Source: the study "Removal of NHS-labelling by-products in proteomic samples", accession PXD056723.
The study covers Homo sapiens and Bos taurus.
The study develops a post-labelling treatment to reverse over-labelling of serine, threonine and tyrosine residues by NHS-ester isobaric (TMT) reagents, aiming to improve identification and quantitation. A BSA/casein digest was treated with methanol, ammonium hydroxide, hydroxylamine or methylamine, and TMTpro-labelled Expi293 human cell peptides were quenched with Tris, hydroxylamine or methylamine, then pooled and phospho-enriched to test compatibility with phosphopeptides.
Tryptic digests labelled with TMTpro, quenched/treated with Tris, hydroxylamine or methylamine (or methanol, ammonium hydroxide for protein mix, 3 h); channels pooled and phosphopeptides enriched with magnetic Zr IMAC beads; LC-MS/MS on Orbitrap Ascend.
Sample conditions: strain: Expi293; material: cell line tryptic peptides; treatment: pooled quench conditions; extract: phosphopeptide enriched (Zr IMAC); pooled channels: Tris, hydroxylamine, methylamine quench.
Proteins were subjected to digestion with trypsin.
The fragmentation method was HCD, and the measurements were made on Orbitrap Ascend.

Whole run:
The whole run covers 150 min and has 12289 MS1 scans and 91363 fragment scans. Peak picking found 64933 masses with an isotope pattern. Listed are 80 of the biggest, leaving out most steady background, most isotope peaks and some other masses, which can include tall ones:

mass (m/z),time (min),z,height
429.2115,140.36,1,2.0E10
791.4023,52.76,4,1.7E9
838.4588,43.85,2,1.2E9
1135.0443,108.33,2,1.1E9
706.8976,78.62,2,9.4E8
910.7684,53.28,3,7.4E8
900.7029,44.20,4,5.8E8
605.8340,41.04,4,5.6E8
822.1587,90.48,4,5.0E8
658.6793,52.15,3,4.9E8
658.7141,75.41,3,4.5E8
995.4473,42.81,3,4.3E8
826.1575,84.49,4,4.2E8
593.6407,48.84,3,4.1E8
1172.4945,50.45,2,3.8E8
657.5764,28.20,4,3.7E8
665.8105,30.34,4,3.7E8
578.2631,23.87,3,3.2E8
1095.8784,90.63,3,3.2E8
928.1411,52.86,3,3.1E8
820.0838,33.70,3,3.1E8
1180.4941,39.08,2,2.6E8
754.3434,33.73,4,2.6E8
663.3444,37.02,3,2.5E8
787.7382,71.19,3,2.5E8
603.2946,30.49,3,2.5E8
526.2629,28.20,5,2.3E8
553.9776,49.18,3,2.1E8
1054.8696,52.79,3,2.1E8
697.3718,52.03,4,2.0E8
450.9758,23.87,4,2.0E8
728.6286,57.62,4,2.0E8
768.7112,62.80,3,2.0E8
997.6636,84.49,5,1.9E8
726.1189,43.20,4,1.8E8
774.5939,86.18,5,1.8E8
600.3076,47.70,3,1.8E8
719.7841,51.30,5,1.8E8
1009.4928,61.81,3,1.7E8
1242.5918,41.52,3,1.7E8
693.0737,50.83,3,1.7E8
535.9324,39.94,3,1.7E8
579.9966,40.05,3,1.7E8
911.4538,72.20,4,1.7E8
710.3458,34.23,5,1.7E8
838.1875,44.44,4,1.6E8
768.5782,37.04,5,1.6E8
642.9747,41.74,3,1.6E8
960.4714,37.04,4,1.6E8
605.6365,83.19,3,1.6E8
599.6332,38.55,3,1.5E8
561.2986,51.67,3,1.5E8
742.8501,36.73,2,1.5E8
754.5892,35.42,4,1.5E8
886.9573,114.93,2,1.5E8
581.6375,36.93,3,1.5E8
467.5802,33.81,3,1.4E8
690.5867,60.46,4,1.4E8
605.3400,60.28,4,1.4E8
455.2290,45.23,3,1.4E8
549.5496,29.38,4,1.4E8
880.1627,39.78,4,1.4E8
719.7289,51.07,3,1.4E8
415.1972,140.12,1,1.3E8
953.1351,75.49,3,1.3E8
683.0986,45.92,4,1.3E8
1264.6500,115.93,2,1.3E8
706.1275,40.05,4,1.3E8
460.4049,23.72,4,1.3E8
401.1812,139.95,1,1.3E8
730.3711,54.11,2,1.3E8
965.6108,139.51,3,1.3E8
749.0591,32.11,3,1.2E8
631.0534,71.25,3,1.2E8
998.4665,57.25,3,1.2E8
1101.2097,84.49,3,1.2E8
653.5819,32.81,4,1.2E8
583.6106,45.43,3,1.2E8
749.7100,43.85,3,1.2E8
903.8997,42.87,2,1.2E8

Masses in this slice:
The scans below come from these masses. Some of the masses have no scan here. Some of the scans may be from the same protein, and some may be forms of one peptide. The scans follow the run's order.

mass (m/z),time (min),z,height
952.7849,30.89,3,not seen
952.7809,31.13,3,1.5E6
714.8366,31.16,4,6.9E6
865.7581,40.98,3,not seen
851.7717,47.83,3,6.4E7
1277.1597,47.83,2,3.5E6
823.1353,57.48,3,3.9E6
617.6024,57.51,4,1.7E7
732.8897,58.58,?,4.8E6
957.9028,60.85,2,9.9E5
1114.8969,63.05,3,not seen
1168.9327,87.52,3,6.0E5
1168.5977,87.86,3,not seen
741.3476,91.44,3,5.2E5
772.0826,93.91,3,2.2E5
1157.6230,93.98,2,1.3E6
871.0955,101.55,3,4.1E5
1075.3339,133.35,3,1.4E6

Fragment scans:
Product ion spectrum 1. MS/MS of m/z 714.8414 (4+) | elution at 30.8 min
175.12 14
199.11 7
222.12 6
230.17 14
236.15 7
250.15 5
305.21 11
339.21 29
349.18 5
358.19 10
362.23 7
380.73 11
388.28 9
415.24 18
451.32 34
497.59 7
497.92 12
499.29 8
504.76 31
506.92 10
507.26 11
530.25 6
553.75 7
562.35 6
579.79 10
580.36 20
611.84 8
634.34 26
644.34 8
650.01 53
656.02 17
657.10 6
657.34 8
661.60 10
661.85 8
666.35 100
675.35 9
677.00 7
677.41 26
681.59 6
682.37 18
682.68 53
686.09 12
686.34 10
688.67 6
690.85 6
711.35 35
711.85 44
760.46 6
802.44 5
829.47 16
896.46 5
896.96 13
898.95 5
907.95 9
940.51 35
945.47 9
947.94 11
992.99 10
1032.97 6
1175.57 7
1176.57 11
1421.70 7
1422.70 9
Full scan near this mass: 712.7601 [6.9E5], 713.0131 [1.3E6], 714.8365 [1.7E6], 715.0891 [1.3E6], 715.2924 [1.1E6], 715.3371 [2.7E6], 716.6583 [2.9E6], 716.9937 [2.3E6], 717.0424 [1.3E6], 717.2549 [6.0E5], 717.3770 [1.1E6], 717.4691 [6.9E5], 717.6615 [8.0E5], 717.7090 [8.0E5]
Sequence: [+304.2071]-GHTDTEGRPPS[+79.9663]PPPTST[+79.9663]PEK[+304.2071] (90%)
Source protein: Heat shock factor protein 1 (HSF1, Q00613)
Annotation:
- b2^2+, 250.15
- tag ion, 305.21
- y3^2+, 339.21
- b4-18^2+, 349.18
- b4^2+, 358.19
- b1, 362.23
- y4-98^2+, 380.73
- y1, 451.32
- b2, 499.29
- y2-18, 562.35
- b8^2+, 579.79
- y2, 580.36
- y3, 677.41
- b11-98^2+, 711.35
- b11-98^2+ iso1, 711.85
- b15-17^2+, 947.94
- b11-98, 1421.70
- b11-98 iso1, 1422.70

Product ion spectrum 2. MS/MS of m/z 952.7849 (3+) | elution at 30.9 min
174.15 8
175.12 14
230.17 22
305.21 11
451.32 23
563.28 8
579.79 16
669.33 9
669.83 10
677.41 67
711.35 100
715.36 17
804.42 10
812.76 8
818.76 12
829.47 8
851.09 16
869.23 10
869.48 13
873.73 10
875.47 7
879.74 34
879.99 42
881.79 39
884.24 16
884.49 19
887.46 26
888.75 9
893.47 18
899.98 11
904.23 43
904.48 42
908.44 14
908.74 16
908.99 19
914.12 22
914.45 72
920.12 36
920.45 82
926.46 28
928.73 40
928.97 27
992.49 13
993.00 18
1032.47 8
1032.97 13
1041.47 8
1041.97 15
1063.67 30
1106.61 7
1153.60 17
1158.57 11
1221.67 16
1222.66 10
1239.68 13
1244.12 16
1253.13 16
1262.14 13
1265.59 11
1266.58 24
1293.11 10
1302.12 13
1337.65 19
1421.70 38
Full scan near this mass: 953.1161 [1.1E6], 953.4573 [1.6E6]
Same neutral mass as scan 1, in a different charge state and at about the same time. The peaks in common include scan 1's b8^2+, y1 and y3.
Sequence: [+304.2071]-GHTDTEGRPPS[+79.9663]PPPTST[+79.9663]PEK[+304.2071] (50%); alternatively [+304.2071]-GHTDTEGRPPS[+79.9663]PPPTS[+79.9663]TPEK[+304.2071] (25%); alternatively [+304.2071]-GHTDTEGRPPS[+79.9663]PPPT[+79.9663]STPEK[+304.2071] (15%)
The fragments leave the site open.
Source protein: Heat shock factor protein 1 (HSF1, Q00613)
Annotation (best match):
- tag ion, 305.21
- y1, 451.32
- y7-18^2+, 563.28
- b8^2+, 579.79
- y9^2+, 669.33
- y9^2+ iso1, 669.83
- y3, 677.41
- b11-98^2+, 711.35
- b4, 715.36
- prec-98^3+, 920.12
- prec-98^3+ iso1, 920.45
- b17-98^2+, 1041.47
- b17-98^2+ iso1, 1041.97
- b8, 1158.57
- y9-98, 1239.68
- y9, 1337.65
- b11-98, 1421.70

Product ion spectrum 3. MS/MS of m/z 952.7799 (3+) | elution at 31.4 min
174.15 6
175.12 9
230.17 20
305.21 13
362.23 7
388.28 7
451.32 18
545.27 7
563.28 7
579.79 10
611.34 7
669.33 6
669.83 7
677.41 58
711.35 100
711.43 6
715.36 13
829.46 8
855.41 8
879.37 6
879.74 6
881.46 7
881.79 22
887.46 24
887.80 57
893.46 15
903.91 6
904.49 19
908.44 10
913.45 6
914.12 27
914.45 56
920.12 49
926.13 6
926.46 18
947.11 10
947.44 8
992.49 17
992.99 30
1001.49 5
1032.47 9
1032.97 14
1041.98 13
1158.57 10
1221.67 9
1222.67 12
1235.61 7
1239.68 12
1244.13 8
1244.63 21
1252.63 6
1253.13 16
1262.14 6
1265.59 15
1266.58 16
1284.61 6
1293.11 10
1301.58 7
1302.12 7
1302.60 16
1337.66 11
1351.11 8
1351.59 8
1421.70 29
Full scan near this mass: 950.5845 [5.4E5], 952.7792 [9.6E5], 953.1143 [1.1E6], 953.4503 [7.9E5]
Same neutral mass as scan 1, in a different charge state. A modification may sit on another residue here, which would move the fragments between the two sites. Shared peaks include that scan's b1, b8^2+, y1 and y3.
Sequence: [+304.2071]-GHTDTEGRPPS[+79.9663]PPPT[+79.9663]STPEK[+304.2071] (55%); alternatively [+304.2071]-GHTDTEGRPPS[+79.9663]PPPTST[+79.9663]PEK[+304.2071] (20%); alternatively [+304.2071]-GHTDTEGRPPS[+79.9663]PPPTS[+79.9663]TPEK[+304.2071] (15%)
The fragments leave the site open.
Source protein: Heat shock factor protein 1 (HSF1, Q00613)
Annotation (best match):
- tag ion, 305.21
- b1, 362.23
- y1, 451.32
- y7-18^2+, 563.28
- b8^2+, 579.79
- y9^2+, 669.33
- y9^2+ iso1, 669.83
- y3, 677.41
- b11-98^2+, 711.35
- b4, 715.36
- prec-98^3+, 920.12
- b15-98^2+, 947.44
- b8, 1158.57
- y9-98, 1239.68
- y9, 1337.66
- b11-98, 1421.70

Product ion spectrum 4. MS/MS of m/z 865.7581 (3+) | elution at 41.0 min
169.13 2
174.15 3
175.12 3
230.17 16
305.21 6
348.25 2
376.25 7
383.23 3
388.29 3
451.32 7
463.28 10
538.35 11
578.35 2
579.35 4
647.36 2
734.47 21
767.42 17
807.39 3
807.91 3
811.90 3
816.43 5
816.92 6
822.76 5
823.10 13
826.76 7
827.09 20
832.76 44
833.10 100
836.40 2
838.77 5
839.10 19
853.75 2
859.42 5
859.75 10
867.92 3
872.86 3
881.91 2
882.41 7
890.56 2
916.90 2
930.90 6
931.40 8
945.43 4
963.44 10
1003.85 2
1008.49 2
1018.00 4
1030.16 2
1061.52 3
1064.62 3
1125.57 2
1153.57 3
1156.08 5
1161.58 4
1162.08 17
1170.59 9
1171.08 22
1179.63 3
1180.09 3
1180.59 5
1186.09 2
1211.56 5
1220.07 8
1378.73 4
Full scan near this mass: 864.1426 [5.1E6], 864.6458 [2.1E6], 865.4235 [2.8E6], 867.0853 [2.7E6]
Sequence: unassigned

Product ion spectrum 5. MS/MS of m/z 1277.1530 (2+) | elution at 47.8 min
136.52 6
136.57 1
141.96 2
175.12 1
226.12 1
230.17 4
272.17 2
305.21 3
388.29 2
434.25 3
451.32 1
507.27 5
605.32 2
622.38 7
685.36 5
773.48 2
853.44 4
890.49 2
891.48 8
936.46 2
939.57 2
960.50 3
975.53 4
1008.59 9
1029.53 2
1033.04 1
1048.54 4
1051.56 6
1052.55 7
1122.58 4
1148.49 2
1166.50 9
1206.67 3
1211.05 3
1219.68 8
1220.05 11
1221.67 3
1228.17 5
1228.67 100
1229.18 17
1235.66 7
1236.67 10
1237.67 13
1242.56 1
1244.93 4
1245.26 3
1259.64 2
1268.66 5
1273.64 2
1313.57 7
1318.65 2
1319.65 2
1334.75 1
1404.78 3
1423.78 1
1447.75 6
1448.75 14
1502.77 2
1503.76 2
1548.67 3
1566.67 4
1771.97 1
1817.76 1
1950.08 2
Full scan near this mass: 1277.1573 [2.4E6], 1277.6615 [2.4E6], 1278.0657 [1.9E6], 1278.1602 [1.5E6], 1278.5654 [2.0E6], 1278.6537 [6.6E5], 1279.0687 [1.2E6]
Sequence: [+304.2071]-SDK[+304.2071]S[+79.9663]PDLAPTPAPQSTPR (99%)
Source protein: Eukaryotic translation initiation factor 2A (EIF2A, Q9BY44)
Annotation:
- y1, 175.12
- y2, 272.17
- tag ion, 305.21
- b2, 507.27
- y6, 685.36
- y8, 853.44
- b3, 939.57
- b4-98, 1008.59
- y10, 1051.56
- y11, 1122.58
- prec-98^2+, 1228.17
- y12, 1235.66
- y12 iso1, 1236.67
- y12 iso2, 1237.67
- b6, 1318.65
- b6 iso1, 1319.65
- b8-98, 1404.78
- y14, 1447.75
- b8, 1502.77
- b8 iso1, 1503.76

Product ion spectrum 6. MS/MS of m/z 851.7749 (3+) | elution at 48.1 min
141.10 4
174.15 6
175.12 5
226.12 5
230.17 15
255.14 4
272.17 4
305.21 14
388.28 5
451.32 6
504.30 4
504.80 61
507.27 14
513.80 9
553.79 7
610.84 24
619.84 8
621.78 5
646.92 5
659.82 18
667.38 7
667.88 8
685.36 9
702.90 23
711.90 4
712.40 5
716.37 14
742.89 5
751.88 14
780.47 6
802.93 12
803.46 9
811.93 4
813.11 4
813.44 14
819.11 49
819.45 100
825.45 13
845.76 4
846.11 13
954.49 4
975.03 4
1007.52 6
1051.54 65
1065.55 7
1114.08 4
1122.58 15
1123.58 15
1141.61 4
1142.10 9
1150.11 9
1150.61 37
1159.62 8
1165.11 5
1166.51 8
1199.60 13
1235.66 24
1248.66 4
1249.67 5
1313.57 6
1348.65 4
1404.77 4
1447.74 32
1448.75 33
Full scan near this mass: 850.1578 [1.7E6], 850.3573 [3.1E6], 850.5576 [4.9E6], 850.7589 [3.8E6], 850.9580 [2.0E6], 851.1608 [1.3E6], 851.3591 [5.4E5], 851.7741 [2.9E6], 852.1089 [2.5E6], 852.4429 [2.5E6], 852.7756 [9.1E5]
The same neutral mass as scan 5, at another charge and at about the same time. The peaks in common include scan 5's b2, y1, y2, y6, y10, y11, y12 and y14.
Sequence: [+304.2071]-SDK[+304.2071]S[+79.9663]PDLAPTPAPQSTPR (99%)
Source protein: Eukaryotic translation initiation factor 2A (EIF2A, Q9BY44)
Annotation:
- y1, 175.12
- int. PQ, 226.12
- y2-17, 255.14
- y2, 272.17
- tag ion, 305.21
- b4-98^2+, 504.80
- b2, 507.27
- b4^2+, 553.79
- b6-98^2+, 610.84
- b6^2+, 659.82
- b7-98^2+, 667.38
- b7-98^2+ iso1, 667.88
- y6, 685.36
- b8-98^2+, 702.90
- b7^2+, 716.37
- b8-18^2+, 742.89
- b8^2+, 751.88
- prec-98^3+, 819.11
- prec-98^3+ iso1, 819.45
- prec-18^3+, 845.76
- prec-17^3+, 846.11
- y9, 954.49
- y16-98^2+, 975.03
- y10, 1051.54
- y11, 1122.58
- y11 iso1, 1123.58
- y12, 1235.66
- b8-98, 1404.77
- y14, 1447.74
- y14 iso1, 1448.75

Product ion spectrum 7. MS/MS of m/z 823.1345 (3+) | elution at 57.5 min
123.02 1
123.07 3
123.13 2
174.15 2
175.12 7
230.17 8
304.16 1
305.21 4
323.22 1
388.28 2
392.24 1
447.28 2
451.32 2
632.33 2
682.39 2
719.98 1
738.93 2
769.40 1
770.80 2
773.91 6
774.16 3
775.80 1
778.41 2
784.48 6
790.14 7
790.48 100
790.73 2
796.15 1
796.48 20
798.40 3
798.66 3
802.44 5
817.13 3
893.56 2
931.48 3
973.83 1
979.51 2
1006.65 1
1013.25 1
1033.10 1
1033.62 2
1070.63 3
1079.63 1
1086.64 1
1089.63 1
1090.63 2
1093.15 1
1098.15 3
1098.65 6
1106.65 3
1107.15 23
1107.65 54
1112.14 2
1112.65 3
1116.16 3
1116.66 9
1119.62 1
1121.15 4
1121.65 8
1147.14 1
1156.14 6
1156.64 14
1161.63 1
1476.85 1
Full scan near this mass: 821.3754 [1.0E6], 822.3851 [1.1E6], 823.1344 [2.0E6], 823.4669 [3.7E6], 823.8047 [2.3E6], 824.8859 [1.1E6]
Sequence: [+304.2071]-SK[+304.2071]S[+79.9663]LK[+304.2071]EGLTVQER (90%); alternatively [+304.2071]-S[+79.9663]K[+304.2071]SLK[+304.2071]EGLTVQER (5%)
The fragments leave the site open.
Source protein: Isoform 2 of Myosin phosphatase Rho-interacting protein (MPRIP, Q6WCQ1-2)
Annotation (best match):
- y1, 175.12
- y2, 304.16
- tag ion, 305.21
- b1, 392.24
- b3-98^2+, 447.28
- y5, 632.33
- y9^2+, 682.39
- b5-98^2+, 719.98
- y10^2+, 738.93
- prec-98^3+, 790.48
- y7, 802.44
- prec-18^3+, 817.13
- b3-98, 893.56
- y8, 931.48
- b4-98, 1006.65
- b12-98^2+, 1098.15
- b12-98^2+ iso1, 1098.65
- b12^2+, 1147.14
- y10, 1476.85

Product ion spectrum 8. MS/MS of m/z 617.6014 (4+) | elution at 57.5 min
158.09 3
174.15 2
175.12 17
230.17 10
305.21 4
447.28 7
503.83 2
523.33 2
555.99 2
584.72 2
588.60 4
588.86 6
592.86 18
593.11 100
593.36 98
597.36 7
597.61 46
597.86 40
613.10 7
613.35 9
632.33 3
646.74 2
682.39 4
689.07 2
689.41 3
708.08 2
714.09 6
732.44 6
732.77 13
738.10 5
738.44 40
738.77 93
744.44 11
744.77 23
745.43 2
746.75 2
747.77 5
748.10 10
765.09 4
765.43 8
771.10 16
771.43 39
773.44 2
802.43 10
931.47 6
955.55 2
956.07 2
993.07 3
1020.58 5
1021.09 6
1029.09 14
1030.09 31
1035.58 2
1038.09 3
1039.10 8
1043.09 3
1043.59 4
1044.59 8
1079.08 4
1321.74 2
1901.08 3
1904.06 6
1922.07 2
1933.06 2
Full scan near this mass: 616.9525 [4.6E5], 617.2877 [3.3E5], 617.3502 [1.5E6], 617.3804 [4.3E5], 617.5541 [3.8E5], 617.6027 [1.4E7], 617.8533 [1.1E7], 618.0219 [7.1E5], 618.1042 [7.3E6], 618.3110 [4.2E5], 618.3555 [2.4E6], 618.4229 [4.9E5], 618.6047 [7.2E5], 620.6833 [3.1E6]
The same neutral mass as scan 7, at another charge and at about the same time. Shared peaks include scan 7's y1, y5, y7, y8 and y9^2+.
Sequence: [+304.2071]-SK[+304.2071]S[+79.9663]LK[+304.2071]EGLTVQER (80%); alternatively [+304.2071]-S[+79.9663]K[+304.2071]SLK[+304.2071]EGLTVQER (20%)
The fragments leave the site open.
Source protein: Isoform 2 of Myosin phosphatase Rho-interacting protein (MPRIP, Q6WCQ1-2)
Annotation (best match):
- y1-17, 158.09
- y1, 175.12
- tag ion, 305.21
- b3-98^2+, 447.28
- b4-98^2+, 503.83
- b6^3+, 555.99
- prec-98^4+, 593.11
- prec-98^4+ iso1, 593.36
- prec-18^4+, 613.10
- prec-17^4+, 613.35
- y5, 632.33
- y9^2+, 682.39
- b12^3+, 765.09
- b12^3+ iso1, 765.43
- y11-98^2+, 773.44
- y7, 802.43
- y8, 931.47

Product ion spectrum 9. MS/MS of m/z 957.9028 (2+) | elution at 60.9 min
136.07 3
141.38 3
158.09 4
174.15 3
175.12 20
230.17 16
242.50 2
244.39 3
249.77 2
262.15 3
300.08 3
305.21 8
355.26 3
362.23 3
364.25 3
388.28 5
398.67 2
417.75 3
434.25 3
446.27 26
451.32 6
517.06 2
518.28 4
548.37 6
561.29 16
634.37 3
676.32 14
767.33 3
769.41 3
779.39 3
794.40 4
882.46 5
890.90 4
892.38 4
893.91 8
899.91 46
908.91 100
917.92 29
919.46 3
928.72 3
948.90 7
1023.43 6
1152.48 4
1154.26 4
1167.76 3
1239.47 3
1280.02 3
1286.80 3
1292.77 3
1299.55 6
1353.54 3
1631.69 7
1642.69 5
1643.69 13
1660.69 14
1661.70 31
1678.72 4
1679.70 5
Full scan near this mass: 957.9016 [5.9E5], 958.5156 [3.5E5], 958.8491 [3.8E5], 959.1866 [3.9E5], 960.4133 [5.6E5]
Sequence: [+304.2071]-GSS[+79.9663]FEMTDDDSAIR (60%); alternatively [+304.2071]-GS[+79.9663]SFEMTDDDSAIR (35%)
The fragments leave the site open.
Source protein: ATP-dependent RNA helicase DHX30 (DHX30, Q7L2E3)
Annotation (best match):
- y1-17, 158.09
- y1, 175.12
- tag ion, 305.21
- b1, 362.23
- y4, 446.27
- b3-98, 518.28
- y5, 561.29
- y6, 676.32
- b5-98, 794.40
- b5, 892.38
- prec-98^2+, 908.91
- prec-18^2+, 948.90
- y9, 1023.43
- y10, 1152.48
- b8, 1239.47
- y11, 1299.55
- b13-98, 1642.69

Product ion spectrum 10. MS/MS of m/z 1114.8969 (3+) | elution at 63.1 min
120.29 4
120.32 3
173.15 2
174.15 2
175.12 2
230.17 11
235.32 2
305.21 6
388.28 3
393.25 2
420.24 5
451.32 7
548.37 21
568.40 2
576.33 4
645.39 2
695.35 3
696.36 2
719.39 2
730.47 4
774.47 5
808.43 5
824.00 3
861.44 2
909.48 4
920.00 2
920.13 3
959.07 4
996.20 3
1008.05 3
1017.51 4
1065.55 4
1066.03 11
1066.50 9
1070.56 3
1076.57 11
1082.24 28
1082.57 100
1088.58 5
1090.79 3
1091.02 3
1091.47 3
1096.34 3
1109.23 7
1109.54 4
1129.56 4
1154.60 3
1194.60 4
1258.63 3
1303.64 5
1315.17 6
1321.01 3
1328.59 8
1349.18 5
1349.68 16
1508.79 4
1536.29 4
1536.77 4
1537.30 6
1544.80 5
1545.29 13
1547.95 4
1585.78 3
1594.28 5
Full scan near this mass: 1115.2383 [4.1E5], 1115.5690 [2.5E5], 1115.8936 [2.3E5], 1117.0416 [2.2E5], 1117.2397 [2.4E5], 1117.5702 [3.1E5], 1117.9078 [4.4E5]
Sequence: [+304.2071]-DTSSITSC[+57.0215]GDGNVVK[+304.2071]QEQLS[+79.9663]PK[+304.2071] (99%)
Source protein: Nuclear receptor coactivator 3 (NCOA3, Q9Y6Q9)
Annotation:
- tag ion, 305.21
- b1, 420.24
- y1, 451.32
- y2, 548.37
- b4, 695.35
- y4-98, 730.47
- y8-98^2+, 774.47
- b5, 808.43
- y9-98^2+, 824.00
- b6, 909.48
- y12-98^2+, 959.07
- y12^2+, 1008.05
- b15^2+, 1065.55
- prec-98^3+, 1082.24
- prec-98^3+ iso1, 1082.57
- prec-17^3+, 1109.23
- b16^2+, 1129.56
- b10, 1328.59
- b20-98^2+, 1349.18
- y8-98, 1547.95

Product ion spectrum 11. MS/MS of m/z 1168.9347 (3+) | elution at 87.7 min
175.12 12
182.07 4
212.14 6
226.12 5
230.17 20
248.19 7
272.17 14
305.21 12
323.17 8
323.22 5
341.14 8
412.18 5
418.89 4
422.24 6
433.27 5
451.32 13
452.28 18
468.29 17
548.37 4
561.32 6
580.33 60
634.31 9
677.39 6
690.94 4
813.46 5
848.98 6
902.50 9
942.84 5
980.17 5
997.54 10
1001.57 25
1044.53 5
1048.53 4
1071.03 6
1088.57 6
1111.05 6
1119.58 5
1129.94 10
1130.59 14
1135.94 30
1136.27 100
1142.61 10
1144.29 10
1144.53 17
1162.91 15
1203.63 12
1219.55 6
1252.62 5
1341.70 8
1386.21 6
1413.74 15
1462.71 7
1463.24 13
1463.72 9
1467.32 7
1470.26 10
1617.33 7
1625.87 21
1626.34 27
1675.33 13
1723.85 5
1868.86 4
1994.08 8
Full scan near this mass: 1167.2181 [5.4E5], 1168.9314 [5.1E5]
Sequence: [+304.2071]-FQPPQVPDQAPAEAPTEK[+304.2071]TEVS[+79.9663]PVPR picked at isotope +1 (75%); alternatively [+304.2071]-FQPPQVPDQAPAEAPT[+79.9663]EK[+304.2071]TEVSPVPR picked at isotope +1 (10%); alternatively [+304.2071]-FQPPQVPDQAPAEAPTEK[+304.2071]T[+79.9663]EVSPVPR picked at isotope +1 (5%)
The fragments leave the site open.
Source protein: Ribosomal RNA-processing protein 8 (RRP8, O43159)
Annotation (best match):
- y1, 175.12
- y2, 272.17
- tag ion, 305.21
- int. QPP, 323.17
- int. PDQ, 341.14
- int. PDQA, 412.18
- int. PPQV, 422.24
- b1, 452.28
- y4, 468.29
- b2, 580.33
- int. PPQVPD, 634.31
- b3, 677.39
- y12-98^2+, 813.46
- y13-98^2+, 848.98
- b5, 902.50
- y16-98^2+, 997.54
- b6, 1001.57
- prec-98^3+, 1135.94
- prec-98^3+ iso1, 1136.27
- prec-17^3+, 1162.91
- b9, 1341.70
- y24-98^2+, 1413.74
- y16-98, 1994.08

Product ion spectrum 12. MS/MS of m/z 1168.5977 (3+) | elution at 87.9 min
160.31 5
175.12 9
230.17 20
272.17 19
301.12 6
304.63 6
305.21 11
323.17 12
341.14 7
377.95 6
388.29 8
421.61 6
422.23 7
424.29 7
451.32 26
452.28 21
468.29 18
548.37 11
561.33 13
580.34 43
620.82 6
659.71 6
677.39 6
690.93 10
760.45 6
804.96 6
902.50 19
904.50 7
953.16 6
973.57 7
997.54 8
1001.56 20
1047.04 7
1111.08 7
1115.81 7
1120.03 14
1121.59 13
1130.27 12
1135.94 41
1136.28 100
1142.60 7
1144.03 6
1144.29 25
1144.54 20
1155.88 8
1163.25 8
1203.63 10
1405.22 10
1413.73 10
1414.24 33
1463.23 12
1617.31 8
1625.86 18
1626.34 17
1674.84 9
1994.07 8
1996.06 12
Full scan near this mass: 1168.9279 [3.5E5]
Sequence: [+304.2071]-FQPPQVPDQAPAEAPTEK[+304.2071]TEVS[+79.9663]PVPR (75%); alternatively [+304.2071]-FQPPQVPDQAPAEAPT[+79.9663]EK[+304.2071]TEVSPVPR (5%); alternatively [+304.2071]-FQPPQVPDQAPAEAPTEK[+304.2071]T[+79.9663]EVSPVPR (5%)
The fragments leave the site open.
Source protein: Ribosomal RNA-processing protein 8 (RRP8, O43159)
Annotation (best match):
- y1, 175.12
- y2, 272.17
- tag ion, 305.21
- int. QPP, 323.17
- int. PDQ, 341.14
- int. PPQV, 422.23
- a1, 424.29
- b1, 452.28
- y4, 468.29
- b2, 580.34
- b3, 677.39
- b5, 902.50
- a6, 973.57
- y16-98^2+, 997.54
- b6, 1001.56
- prec-98^3+, 1135.94
- prec-98^3+ iso1, 1136.28
- y24-98^2+, 1413.73
- y16-98, 1994.07

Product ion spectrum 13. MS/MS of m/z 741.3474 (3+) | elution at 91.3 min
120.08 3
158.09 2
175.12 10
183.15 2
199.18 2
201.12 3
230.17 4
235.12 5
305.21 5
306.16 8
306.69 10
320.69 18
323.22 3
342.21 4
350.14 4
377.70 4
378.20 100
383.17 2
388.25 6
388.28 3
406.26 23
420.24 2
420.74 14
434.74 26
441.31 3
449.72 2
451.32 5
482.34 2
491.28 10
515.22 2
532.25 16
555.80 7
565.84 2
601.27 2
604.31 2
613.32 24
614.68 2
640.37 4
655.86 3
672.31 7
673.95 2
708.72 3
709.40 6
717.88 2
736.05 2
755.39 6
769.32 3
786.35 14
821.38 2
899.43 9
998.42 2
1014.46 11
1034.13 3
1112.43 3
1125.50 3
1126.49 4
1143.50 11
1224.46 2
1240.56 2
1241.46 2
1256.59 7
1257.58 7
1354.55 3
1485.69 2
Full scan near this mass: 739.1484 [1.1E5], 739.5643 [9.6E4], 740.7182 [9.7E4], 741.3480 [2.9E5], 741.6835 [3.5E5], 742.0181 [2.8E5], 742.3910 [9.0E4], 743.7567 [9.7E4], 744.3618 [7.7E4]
Sequence: [+304.2071]-TPHDILEDINAS[+79.9663]PEMR (99%)
Source protein: Nuclear receptor coactivator 3 (NCOA3, Q9Y6Q9)
Annotation:
- y1-17, 158.09
- y1, 175.12
- int. PH, 235.12
- tag ion, 305.21
- y2, 306.16
- b3^2+, 320.69
- int. PHD, 350.14
- b4^2+, 378.20
- b1, 406.26
- b5^2+, 434.74
- b6^2+, 491.28
- y4-17, 515.22
- y4, 532.25
- b7^2+, 555.80
- y5-98, 601.27
- b8-18^2+, 604.31
- b8^2+, 613.32
- b3, 640.37
- y6-98, 672.31
- b10-18^2+, 717.88
- b4, 755.39
- y7-98, 786.35
- y8-98, 899.43
- y9-98, 1014.46
- y9, 1112.43
- y10-98, 1143.50
- y11-98, 1256.59
- y11, 1354.55

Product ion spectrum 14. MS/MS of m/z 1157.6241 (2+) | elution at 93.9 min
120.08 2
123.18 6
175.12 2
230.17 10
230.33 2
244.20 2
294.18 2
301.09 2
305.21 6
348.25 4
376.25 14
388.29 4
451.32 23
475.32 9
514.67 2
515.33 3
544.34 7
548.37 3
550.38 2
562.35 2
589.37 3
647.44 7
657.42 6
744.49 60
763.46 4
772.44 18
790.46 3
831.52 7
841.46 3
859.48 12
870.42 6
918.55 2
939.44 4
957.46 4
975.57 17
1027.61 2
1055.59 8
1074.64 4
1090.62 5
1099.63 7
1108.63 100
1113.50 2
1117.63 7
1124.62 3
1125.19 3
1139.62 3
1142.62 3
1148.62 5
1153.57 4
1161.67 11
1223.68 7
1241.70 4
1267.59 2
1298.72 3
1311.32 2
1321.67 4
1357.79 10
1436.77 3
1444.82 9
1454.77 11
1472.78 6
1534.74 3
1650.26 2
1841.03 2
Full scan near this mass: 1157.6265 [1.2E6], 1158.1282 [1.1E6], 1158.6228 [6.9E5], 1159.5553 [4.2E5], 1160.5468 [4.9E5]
Sequence: [+304.2071]-AVS[+79.9663]LDSPVSVGSSPPVK[+304.2071] (99%)
Source protein: Nuclear receptor coactivator 3 (NCOA3, Q9Y6Q9)
Annotation:
- int. PPV, 294.18
- tag ion, 305.21
- a1, 348.25
- b1, 376.25
- y1, 451.32
- b2, 475.32
- b3-98, 544.34
- y2, 550.38
- y3, 647.44
- b4-98, 657.42
- y4, 744.49
- b5-98, 772.44
- y5, 831.52
- b6-98, 859.48
- b5, 870.42
- y6, 918.55
- b6-18, 939.44
- b6, 957.46
- y7, 975.57
- b8-98, 1055.59
- y8, 1074.64
- prec-98^2+, 1108.63
- b9-98, 1142.62
- prec-18^2+, 1148.62
- b8, 1153.57
- y9, 1161.67
- b10-98, 1241.70
- b11-98, 1298.72
- b10-18, 1321.67
- y11, 1357.79
- y12, 1444.82
- b13-98, 1472.78
- y16-98, 1841.03

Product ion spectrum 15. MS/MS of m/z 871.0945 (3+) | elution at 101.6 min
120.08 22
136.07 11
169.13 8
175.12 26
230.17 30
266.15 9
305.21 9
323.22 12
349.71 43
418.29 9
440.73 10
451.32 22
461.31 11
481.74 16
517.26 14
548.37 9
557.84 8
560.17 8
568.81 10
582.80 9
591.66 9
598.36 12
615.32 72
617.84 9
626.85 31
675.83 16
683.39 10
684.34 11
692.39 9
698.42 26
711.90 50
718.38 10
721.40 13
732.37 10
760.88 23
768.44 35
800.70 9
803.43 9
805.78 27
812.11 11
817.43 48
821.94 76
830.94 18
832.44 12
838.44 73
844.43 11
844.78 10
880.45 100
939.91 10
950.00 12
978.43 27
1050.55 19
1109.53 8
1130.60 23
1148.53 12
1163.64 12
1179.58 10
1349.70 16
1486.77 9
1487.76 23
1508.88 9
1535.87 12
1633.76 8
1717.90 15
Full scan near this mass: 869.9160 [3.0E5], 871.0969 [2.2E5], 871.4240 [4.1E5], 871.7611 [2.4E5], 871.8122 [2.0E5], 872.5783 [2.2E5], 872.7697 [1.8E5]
Sequence: [+304.2071]-RPAS[+79.9663]PSALGELGLPVS[+79.9663]PGSAQR (90%)
Source protein: Undifferentiated embryonic cell transcription factor 1 (UTF1, Q5T230)
Annotation:
- y1, 175.12
- tag ion, 305.21
- b4-98^2+, 349.71
- y9-98^2+, 440.73
- b1, 461.31
- b6-18^2+, 481.74
- b7-18^2+, 517.26
- b8^2+, 582.80
- y6, 615.32
- b10-98^2+, 626.85
- b10^2+, 675.83
- b11-98^2+, 683.39
- y7-98, 684.34
- b4-98, 698.42
- b12-98^2+, 711.90
- b11^2+, 732.37
- b12^2+, 760.88
- b13-98^2+, 768.44
- b13^2+, 817.43
- prec-98^3+, 838.44
- y9-98, 880.45
- b16-98^2+, 950.00
- y9, 978.43
- y11-98, 1050.55
- y11, 1148.53
- y12-98, 1163.64
- y14-98, 1349.70
- b13-98, 1535.87
- y18-98, 1717.90

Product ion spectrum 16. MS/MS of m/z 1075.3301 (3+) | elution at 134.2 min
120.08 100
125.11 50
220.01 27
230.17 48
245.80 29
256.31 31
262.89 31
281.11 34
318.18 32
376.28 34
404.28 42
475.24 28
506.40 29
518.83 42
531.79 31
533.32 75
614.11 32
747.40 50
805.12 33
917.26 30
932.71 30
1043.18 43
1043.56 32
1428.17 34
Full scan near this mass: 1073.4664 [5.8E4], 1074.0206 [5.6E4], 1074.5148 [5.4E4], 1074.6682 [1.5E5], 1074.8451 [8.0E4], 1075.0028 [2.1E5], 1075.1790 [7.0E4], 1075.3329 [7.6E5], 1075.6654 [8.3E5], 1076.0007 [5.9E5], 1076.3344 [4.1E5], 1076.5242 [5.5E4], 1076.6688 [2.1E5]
Sequence: unassigned

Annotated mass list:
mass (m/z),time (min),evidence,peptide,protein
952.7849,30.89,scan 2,[+304.2071]-GHTDTEGRPPS[+79.9663]PPPTST[+79.9663]PEK[+304.2071] (site uncertain),HSF1
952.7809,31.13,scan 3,[+304.2071]-GHTDTEGRPPS[+79.9663]PPPT[+79.9663]STPEK[+304.2071] (site uncertain),HSF1
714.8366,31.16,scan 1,[+304.2071]-GHTDTEGRPPS[+79.9663]PPPTST[+79.9663]PEK[+304.2071],HSF1
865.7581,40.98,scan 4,unknown,-
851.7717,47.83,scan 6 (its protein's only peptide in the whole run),[+304.2071]-SDK[+304.2071]S[+79.9663]PDLAPTPAPQSTPR,EIF2A (rests on one peptide)
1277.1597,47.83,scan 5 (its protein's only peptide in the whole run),[+304.2071]-SDK[+304.2071]S[+79.9663]PDLAPTPAPQSTPR,EIF2A (rests on one peptide)
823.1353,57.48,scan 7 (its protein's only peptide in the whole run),[+304.2071]-SK[+304.2071]S[+79.9663]LK[+304.2071]EGLTVQER (site uncertain),MPRIP (rests on one peptide)
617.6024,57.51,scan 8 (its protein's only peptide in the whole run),[+304.2071]-SK[+304.2071]S[+79.9663]LK[+304.2071]EGLTVQER (site uncertain),MPRIP (rests on one peptide)
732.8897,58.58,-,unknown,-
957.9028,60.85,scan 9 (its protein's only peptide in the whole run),[+304.2071]-GSS[+79.9663]FEMTDDDSAIR (site uncertain),DHX30 (rests on one peptide)
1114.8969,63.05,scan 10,[+304.2071]-DTSSITSC[+57.0215]GDGNVVK[+304.2071]QEQLS[+79.9663]PK[+304.2071],NCOA3
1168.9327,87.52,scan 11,[+304.2071]-FQPPQVPDQAPAEAPTEK[+304.2071]TEVS[+79.9663]PVPR picked at isotope +1 (site uncertain),RRP8
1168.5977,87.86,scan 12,[+304.2071]-FQPPQVPDQAPAEAPTEK[+304.2071]TEVS[+79.9663]PVPR (site uncertain),RRP8
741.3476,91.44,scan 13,[+304.2071]-TPHDILEDINAS[+79.9663]PEMR,NCOA3
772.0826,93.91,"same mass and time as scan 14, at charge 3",[+304.2071]-AVS[+79.9663]LDSPVSVGSSPPVK[+304.2071],NCOA3
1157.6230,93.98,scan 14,[+304.2071]-AVS[+79.9663]LDSPVSVGSSPPVK[+304.2071],NCOA3
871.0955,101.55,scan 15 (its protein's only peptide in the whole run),[+304.2071]-RPAS[+79.9663]PSALGELGLPVS[+79.9663]PGSAQR,UTF1 (rests on one peptide)
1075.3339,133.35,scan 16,unknown,-

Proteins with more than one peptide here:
- Scans 10, 13 and 14: 3 peptides of Nuclear receptor coactivator 3 (NCOA3, Q9Y6Q9). These scans cover residues 203-218, 709-730 and 855-871 of its 1424 residues.